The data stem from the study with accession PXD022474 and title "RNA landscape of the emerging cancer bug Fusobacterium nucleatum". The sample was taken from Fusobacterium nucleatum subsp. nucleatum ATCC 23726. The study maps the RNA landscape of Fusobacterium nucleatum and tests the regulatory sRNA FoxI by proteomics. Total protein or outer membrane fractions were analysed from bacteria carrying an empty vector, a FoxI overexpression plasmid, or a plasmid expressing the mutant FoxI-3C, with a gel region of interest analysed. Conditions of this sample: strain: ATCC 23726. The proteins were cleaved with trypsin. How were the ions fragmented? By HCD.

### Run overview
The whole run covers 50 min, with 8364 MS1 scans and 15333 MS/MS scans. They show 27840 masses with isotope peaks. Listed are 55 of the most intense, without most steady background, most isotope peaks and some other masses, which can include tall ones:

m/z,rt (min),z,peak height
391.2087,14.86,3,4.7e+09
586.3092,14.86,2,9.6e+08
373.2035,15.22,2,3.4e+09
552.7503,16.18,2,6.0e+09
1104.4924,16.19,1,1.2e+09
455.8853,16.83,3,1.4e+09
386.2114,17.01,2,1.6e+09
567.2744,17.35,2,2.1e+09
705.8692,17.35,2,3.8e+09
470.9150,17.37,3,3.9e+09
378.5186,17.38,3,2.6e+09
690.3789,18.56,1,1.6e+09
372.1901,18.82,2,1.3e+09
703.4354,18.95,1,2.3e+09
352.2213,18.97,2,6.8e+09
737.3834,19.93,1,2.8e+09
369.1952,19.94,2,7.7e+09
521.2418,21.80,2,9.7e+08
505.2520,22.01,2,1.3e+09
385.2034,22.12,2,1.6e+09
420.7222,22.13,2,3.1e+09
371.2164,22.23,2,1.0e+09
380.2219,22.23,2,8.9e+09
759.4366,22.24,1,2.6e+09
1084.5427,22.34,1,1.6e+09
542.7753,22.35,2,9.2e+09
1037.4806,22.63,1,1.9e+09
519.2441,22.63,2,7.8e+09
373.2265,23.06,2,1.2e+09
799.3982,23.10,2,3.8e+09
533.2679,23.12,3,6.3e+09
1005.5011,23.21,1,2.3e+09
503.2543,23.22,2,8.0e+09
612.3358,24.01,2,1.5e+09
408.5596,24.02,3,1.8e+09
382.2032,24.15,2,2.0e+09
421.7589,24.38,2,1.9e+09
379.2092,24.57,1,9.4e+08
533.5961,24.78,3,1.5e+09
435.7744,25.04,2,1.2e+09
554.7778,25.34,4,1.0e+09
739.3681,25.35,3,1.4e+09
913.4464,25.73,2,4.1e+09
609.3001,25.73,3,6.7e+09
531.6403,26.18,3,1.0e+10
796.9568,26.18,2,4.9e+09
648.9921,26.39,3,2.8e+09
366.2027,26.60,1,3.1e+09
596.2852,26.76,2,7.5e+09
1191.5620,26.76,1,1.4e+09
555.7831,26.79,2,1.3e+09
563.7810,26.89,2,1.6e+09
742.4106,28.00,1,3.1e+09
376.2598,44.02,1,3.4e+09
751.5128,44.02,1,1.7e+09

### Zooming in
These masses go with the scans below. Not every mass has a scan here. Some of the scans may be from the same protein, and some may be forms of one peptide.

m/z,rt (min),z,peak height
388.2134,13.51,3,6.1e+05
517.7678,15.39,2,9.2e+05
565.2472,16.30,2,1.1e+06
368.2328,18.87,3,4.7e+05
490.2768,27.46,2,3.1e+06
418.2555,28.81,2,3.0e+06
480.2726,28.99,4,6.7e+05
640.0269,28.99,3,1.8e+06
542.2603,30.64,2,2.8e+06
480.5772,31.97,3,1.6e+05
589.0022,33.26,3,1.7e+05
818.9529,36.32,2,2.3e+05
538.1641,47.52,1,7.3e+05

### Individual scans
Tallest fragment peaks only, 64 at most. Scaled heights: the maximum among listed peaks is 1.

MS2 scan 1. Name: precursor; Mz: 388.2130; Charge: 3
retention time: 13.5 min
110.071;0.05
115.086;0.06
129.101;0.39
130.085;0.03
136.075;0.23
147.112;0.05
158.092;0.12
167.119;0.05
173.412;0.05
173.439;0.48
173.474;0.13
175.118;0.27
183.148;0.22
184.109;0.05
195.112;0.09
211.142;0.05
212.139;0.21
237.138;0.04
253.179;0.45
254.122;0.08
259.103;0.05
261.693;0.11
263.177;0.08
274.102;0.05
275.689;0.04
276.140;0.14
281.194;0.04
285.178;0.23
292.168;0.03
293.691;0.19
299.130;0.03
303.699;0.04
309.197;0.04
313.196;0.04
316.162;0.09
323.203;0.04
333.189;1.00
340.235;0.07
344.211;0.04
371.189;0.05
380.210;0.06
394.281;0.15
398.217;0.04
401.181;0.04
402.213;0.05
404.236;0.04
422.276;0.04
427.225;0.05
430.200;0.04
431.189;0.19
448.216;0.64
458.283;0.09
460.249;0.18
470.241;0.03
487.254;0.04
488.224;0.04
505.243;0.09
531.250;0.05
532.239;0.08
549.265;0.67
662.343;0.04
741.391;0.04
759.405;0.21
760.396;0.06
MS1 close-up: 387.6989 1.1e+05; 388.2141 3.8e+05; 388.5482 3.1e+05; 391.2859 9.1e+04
Ranked matches:
  KM[Oxidation]KPITN[Deamidated]GTR [99%]
Source protein: Large ribosomal subunit protein uL2 (rplB, Q8RIF8)
What each peak is:
| m/z | ion |
|---|---|
| 158.092 | y1-NH3 |
| 175.118 | y1 |
| 212.139 | b2-CH4SO |
| 274.102 | int(TN[Deamidated]G) |
| 276.140 | b2 |
| 316.162 | y3-NH3 |
| 333.189 | y3 |
| 340.235 | b3-CH4SO |
| 380.210 | y7 2+ |
| 404.236 | b3 |
| 430.200 | y4-H2O |
| 431.189 | y4-NH3 |
| 448.216 | y4 |
| 531.250 | y5-H2O |
| 532.239 | y5-NH3 |
| 549.265 | y5 |
| 662.343 | y6 |
| 741.391 | y7-H2O |
| 759.405 | y7 |

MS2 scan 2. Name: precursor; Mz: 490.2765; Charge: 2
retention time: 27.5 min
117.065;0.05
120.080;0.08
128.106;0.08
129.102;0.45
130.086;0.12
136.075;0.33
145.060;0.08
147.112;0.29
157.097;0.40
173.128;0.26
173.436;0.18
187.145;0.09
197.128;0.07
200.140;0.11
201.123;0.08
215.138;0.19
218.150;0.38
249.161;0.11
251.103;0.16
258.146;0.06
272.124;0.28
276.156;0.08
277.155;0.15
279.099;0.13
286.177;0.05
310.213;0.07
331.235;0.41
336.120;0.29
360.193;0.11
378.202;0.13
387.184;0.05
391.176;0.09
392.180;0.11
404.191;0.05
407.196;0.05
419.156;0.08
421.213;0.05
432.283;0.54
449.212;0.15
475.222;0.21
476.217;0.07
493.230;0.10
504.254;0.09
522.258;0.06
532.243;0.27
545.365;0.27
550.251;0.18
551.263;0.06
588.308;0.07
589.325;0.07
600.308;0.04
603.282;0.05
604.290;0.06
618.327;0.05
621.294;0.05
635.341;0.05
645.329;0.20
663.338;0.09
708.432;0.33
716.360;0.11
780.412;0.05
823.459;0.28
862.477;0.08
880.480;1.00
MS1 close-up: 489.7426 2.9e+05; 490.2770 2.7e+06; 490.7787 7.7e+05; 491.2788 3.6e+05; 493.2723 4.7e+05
Ranked matches:
  VGDYLTLAK [99%]
Source protein: Glycosyltransferase, group 1 family protein (HMPREF0397_0424, D5RB39)
What each peak is:
| m/z | ion |
|---|---|
| 129.102 | a2 |
| 130.086 | y1-NH3 |
| 136.075 | imm. Y |
| 147.112 | y1 |
| 157.097 | b2 |
| 187.145 | int(LT-CO) |
| 197.128 | int(LT-H2O) |
| 200.140 | y2-H2O |
| 201.123 | y2-NH3 |
| 215.138 | int(LT) |
| 218.150 | y2 |
| 249.161 | int(YL-CO) |
| 251.103 | int(DY-CO) |
| 272.124 | b3 |
| 277.155 | int(YL) |
| 279.099 | int(DY) |
| 286.177 | int(TLA) |
| 331.235 | y3 |
| 336.120 | int(GDY) |
| 360.193 | int(YLT-H2O) |
| 378.202 | int(YLT) |
| 392.180 | int(DYL) |
| 432.283 | y4 |
| 493.230 | int(DYLT) |
| 545.365 | y5 |
| 708.432 | y6 |
| 823.459 | y7 |
| 862.477 | y8-H2O |
| 880.480 | y8 |

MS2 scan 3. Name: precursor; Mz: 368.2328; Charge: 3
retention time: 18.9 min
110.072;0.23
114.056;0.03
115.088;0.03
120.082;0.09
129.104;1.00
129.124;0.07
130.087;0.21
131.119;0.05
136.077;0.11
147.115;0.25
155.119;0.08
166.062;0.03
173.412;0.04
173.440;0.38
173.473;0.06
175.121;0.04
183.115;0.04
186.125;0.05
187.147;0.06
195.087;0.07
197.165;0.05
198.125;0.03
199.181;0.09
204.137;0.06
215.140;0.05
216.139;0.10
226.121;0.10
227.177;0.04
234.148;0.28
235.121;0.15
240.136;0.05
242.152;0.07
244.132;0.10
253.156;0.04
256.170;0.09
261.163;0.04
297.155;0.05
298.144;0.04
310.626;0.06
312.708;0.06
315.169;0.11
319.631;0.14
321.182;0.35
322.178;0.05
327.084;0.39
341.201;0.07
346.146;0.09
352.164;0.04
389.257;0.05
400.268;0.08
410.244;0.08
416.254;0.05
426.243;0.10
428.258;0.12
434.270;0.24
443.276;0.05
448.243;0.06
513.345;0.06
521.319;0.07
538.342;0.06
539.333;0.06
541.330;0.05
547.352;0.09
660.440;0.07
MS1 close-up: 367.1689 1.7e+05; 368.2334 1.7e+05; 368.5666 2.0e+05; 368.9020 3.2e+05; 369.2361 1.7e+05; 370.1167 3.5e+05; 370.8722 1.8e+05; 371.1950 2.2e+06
Ranked matches:
  KADKLILSSK [99%]
Source protein: Glycosyltransferase, group 1 family protein (HMPREF0397_0424, D5RB39)
What each peak is:
| m/z | ion |
|---|---|
| 129.104 | y1-H2O |
| 130.087 | y1-NH3 |
| 147.115 | y1 |
| 183.115 | b2-NH3 |
| 216.139 | y2-H2O |
| 234.148 | y2 |
| 298.144 | b3-NH3 |
| 315.169 | b3 |
| 321.182 | y3 |
| 416.254 | y4-H2O |
| 426.243 | b4-NH3 |
| 428.258 | int(ADKL) |
| 434.270 | y4 |
| 443.276 | y8-H2O 2+ |
| 538.342 | b5-H2O |
| 547.352 | y5 |
| 660.440 | y6 |

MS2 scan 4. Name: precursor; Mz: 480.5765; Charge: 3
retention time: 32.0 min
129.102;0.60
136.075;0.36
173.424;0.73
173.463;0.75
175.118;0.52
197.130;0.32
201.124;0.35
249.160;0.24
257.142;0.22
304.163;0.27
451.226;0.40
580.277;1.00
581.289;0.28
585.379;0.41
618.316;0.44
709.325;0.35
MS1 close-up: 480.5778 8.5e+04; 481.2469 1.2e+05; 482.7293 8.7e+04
Ranked matches:
  DLKFNLEEFER [99%]
Source protein: Glycosyltransferase, group 1 family protein (HMPREF0397_0424, D5RB39)
What each peak is:
| m/z | ion |
|---|---|
| 175.118 | y1 |
| 201.124 | a2 |
| 304.163 | y2 |
| 451.226 | y3 |
| 580.277 | y4 |
| 618.316 | b5 |
| 709.325 | y5 |

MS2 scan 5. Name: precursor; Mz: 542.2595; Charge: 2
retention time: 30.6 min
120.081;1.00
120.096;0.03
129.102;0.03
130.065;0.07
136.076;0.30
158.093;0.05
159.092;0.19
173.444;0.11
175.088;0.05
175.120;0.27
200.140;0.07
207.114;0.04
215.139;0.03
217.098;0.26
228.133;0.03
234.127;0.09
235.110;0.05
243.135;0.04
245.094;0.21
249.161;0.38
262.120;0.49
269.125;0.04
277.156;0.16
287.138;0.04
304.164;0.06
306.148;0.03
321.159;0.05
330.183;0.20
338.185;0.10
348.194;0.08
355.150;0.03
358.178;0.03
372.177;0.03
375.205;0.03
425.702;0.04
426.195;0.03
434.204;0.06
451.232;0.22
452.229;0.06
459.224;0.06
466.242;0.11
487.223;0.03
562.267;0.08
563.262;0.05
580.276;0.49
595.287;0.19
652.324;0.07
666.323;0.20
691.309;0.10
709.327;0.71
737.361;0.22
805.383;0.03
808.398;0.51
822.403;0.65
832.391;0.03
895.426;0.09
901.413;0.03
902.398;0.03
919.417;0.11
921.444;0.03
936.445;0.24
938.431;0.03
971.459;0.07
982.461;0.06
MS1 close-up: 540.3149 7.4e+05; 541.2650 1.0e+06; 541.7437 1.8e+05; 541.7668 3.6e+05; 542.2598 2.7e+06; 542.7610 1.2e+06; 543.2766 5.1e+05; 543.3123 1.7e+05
Against scan 4, the neutral mass is about 356.20 Da lighter. Recurring here: that scan's y1, y2, y3 and y4. Moved by the same mass: scan 4's b5 to 262.120 (b2 here).
Ranked matches:
  FNLEEFER [99%]
Source protein: Glycosyltransferase, group 1 family protein (HMPREF0397_0424, D5RB39)
What each peak is:
| m/z | ion |
|---|---|
| 120.081 | imm. F |
| 158.093 | y1-NH3 |
| 175.120 | y1 |
| 215.139 | int(LE-CO) |
| 234.127 | a2 |
| 243.135 | int(LE) |
| 245.094 | b2-NH3 |
| 262.120 | b2 |
| 287.138 | y2-NH3 |
| 304.164 | y2 |
| 358.178 | b3-NH3 |
| 372.177 | int(LEE) |
| 375.205 | b3 |
| 434.204 | y3-NH3 |
| 451.232 | y3 |
| 487.223 | b4-NH3 |
| 562.267 | y4-H2O |
| 580.276 | y4 |
| 691.309 | y5-H2O |
| 805.383 | y6-NH3 |
| 822.403 | y6 |
| 919.417 | y7-NH3 |
| 936.445 | y7 |
Likely co-fragmented peptide: LYAAAGAEYR [z=2] - b2 277.156, y2 338.185, b3 348.194, y5 595.287, y6 666.323, y7 737.361, y8 808.398, y9 971.459

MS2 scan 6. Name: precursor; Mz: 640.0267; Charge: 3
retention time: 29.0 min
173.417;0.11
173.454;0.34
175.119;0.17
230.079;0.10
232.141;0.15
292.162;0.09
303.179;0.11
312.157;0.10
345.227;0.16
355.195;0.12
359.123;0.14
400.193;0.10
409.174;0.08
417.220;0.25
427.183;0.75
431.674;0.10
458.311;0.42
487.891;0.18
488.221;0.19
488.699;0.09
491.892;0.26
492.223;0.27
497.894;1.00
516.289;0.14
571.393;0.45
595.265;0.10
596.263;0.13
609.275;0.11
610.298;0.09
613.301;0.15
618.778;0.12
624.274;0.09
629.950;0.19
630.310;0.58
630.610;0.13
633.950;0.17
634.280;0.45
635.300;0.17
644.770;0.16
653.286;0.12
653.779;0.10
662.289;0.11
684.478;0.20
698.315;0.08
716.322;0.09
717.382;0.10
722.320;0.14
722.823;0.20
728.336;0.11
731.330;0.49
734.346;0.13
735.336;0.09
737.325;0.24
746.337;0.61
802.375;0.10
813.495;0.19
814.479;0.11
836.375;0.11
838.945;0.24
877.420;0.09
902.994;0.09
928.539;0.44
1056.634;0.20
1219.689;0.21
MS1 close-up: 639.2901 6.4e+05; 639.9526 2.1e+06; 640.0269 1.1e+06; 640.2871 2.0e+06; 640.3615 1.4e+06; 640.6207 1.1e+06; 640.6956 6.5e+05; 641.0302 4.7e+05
Ranked matches:
  LKEDNVYKDEIILLGR [99%]
Source protein: Glycosyltransferase, group 1 family protein (HMPREF0397_0424, D5RB39)
What each peak is:
| m/z | ion |
|---|---|
| 175.119 | y1 |
| 232.141 | y2 |
| 345.227 | y3 |
| 359.123 | int(EDN) |
| 458.311 | y4 |
| 571.393 | y5 |
| 684.478 | y6 |
| 838.945 | y14 2+ |
| 902.994 | y15 2+ |
| 928.539 | y8 |
| 1056.634 | y9 |
| 1219.689 | y10 |

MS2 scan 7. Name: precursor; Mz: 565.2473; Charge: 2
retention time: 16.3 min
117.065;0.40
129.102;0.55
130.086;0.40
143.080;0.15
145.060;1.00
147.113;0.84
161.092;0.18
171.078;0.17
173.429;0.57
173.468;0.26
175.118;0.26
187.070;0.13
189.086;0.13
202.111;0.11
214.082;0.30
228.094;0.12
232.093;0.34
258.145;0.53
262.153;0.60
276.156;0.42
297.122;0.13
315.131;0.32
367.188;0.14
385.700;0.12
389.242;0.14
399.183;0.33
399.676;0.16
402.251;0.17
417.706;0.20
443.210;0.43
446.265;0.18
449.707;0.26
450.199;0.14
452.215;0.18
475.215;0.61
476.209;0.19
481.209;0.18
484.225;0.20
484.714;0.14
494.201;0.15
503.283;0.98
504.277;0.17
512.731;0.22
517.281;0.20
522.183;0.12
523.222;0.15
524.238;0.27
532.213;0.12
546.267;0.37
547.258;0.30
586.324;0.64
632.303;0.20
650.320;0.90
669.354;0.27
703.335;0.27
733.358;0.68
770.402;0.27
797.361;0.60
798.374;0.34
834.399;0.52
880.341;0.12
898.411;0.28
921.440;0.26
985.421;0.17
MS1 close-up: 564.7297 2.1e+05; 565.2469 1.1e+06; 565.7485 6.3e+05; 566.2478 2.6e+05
Ranked matches:
  SGSTM[Oxidation]M[Oxidation]GGLEK [99%]
Source protein: Glycosyltransferase, group 1 family protein (HMPREF0397_0424, D5RB39)
What each peak is:
| m/z | ion |
|---|---|
| 117.065 | a2 |
| 129.102 | y1-H2O |
| 130.086 | y1-NH3 |
| 145.060 | b2 |
| 147.113 | y1 |
| 161.092 | int(ST-CO) |
| 171.078 | int(ST-H2O) |
| 189.086 | int(ST) |
| 214.082 | b3-H2O |
| 232.093 | b3 |
| 258.145 | y2-H2O |
| 276.156 | y2 |
| 315.131 | b4-H2O |
| 389.242 | y3 |
| 399.183 | y7 2+ |
| 417.706 | y8-CH4SO 2+ |
| 446.265 | y4 |
| 449.707 | y8 2+ |
| 484.714 | y9-NH3 2+ |
| 503.283 | y5 |
| 512.731 | y10-H2O 2+ |
| 586.324 | y6-CH4SO |
| 632.303 | y6-H2O |
| 650.320 | y6 |
| 733.358 | y7-CH4SO |
| 797.361 | y7 |
| 898.411 | y8 |
| 921.440 | y9-CH4SO |
| 985.421 | y9 |

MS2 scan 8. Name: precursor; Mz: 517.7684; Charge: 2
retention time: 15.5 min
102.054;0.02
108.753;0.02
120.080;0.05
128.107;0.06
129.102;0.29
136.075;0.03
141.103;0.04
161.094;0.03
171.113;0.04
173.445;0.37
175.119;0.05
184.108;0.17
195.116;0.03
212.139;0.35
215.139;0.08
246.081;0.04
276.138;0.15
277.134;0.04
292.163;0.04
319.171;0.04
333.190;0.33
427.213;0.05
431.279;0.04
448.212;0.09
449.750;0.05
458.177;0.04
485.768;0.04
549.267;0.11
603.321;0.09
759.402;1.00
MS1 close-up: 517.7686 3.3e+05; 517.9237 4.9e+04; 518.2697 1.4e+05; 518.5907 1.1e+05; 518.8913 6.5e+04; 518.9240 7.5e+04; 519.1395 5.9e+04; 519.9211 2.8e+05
Relative to scan 1, this peptide measures about 128.09 Da lighter. Recurring here: that scan's y1, y3, y4, y5 and y7. Moved by the same mass: that scan's b3 to 276.138 (b2 here).
Ranked matches:
  M[Oxidation]KPITN[Deamidated]GTR [99%]
Source protein: Large ribosomal subunit protein uL2 (rplB, Q8RIF8)
What each peak is:
| m/z | ion |
|---|---|
| 175.119 | y1 |
| 212.139 | b2-CH4SO |
| 215.139 | int(IT) |
| 276.138 | b2 |
| 333.190 | y3 |
| 448.212 | y4 |
| 485.768 | p-CH4SO 2+ |
| 549.267 | y5 |
| 759.402 | y7 |

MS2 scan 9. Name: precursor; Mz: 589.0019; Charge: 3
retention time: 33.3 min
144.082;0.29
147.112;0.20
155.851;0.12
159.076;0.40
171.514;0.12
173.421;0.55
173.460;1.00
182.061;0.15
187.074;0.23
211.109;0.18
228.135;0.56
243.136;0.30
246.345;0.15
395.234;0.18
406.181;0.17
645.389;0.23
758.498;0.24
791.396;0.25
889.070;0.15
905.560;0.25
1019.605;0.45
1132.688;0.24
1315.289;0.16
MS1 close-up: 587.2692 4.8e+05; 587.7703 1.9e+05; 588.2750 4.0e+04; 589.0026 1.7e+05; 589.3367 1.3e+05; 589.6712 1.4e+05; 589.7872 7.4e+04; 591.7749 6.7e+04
Ranked matches:
  VQIEYINFLLEQKK [90%]
Source protein: Glycosyltransferase, group 1 family protein (HMPREF0397_0424, D5RB39)
What each peak is:
| m/z | ion |
|---|---|
| 147.112 | y1 |
| 211.109 | b2-NH3 |
| 228.135 | b2 |
| 645.389 | y5 |
| 758.498 | y6 |
| 905.560 | y7 |
| 1019.605 | y8 |
| 1132.688 | y9 |

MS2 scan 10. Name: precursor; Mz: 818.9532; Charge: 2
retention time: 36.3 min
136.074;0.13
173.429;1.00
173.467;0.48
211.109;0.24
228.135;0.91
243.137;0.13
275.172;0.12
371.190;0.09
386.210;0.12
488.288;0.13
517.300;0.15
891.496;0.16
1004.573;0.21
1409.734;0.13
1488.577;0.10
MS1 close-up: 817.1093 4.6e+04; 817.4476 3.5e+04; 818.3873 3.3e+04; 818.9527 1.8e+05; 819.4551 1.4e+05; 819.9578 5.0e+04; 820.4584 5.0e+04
Against scan 9, this peptide measures about 128.09 Da lighter. The peaks in common include that scan's b2. Moved by the same mass: that scan's y5 to 517.300 (y4 here), y8 to 891.496 (y7 here), y9 to 1004.573 (y8 here).
Ranked matches:
  VQIEYINFLLEQK [90%]
Source protein: Glycosyltransferase, group 1 family protein (HMPREF0397_0424, D5RB39)
What each peak is:
| m/z | ion |
|---|---|
| 136.074 | imm. Y |
| 211.109 | b2-NH3 |
| 228.135 | b2 |
| 243.137 | int(IE) |
| 275.172 | y2 |
| 488.288 | int(INFL) |
| 517.300 | y4 |
| 891.496 | y7 |
| 1004.573 | y8 |

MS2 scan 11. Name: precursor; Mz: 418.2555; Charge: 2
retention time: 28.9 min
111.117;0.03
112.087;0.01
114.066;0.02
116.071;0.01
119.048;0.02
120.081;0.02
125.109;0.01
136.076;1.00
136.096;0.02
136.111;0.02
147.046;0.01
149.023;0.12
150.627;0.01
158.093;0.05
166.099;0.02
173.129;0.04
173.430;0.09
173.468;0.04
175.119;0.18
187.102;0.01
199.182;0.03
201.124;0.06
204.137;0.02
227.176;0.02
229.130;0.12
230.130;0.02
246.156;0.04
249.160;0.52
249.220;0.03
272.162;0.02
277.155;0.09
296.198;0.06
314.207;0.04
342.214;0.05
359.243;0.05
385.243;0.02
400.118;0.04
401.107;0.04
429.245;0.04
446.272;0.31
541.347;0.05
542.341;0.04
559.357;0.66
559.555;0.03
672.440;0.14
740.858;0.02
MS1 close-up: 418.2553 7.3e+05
Ranked matches:
  YLLSIAR [99%]
Source protein: Glycosyltransferase, group 1 family protein (HMPREF0397_0424, D5RB39)
What each peak is:
| m/z | ion |
|---|---|
| 112.087 | imm. R-NH3 |
| 136.076 | imm. Y |
| 158.093 | y1-NH3 |
| 173.129 | int(LS-CO) |
| 175.119 | y1 |
| 199.182 | int(LL-CO) |
| 201.124 | int(LS) |
| 227.176 | int(LL) |
| 229.130 | y2-NH3 |
| 246.156 | y2 |
| 249.160 | a2 |
| 272.162 | int(SIA) |
| 277.155 | b2 |
| 296.198 | int(LLS-H2O) |
| 314.207 | int(LLS) |
| 342.214 | y3-NH3 |
| 359.243 | y3 |
| 385.243 | int(LSIA) |
| 429.245 | y4-NH3 |
| 446.272 | y4 |
| 541.347 | y5-H2O |
| 559.357 | y5 |
| 672.440 | y6 |

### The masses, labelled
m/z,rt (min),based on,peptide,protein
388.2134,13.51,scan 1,KM[Oxidation]KPITN[Deamidated]GTR,rplB
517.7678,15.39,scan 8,M[Oxidation]KPITN[Deamidated]GTR,rplB
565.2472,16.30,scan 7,SGSTM[Oxidation]M[Oxidation]GGLEK,"Glycosyltransferase, group 1 family protein (D5RB39)"
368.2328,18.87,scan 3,KADKLILSSK,"Glycosyltransferase, group 1 family protein (D5RB39)"
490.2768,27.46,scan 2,VGDYLTLAK,"Glycosyltransferase, group 1 family protein (D5RB39)"
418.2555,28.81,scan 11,YLLSIAR,"Glycosyltransferase, group 1 family protein (D5RB39)"
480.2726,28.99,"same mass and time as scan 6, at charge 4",LKEDNVYKDEIILLGR,"Glycosyltransferase, group 1 family protein (D5RB39)"
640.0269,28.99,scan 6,LKEDNVYKDEIILLGR,"Glycosyltransferase, group 1 family protein (D5RB39)"
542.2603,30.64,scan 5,FNLEEFER,"Glycosyltransferase, group 1 family protein (D5RB39)"
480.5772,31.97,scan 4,DLKFNLEEFER,"Glycosyltransferase, group 1 family protein (D5RB39)"
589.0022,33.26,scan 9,VQIEYINFLLEQKK,"Glycosyltransferase, group 1 family protein (D5RB39)"
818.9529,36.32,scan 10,VQIEYINFLLEQK,"Glycosyltransferase, group 1 family protein (D5RB39)"
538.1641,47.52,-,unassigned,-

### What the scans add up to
- Scans 1 and 8: 2 peptides of Large ribosomal subunit protein uL2 (rplB, Q8RIF8). These scans cover residues 5-14 of its 276 residues.
- Scans 2, 3, 4, 5, 6, 7, 9, 10 and 11: 9 peptides of Glycosyltransferase, group 1 family protein (HMPREF0397_0424, D5RB39). These scans cover residues 8-32, 217-223, 265-280, 290-299, 340-348 and 358-368 of its 381 residues.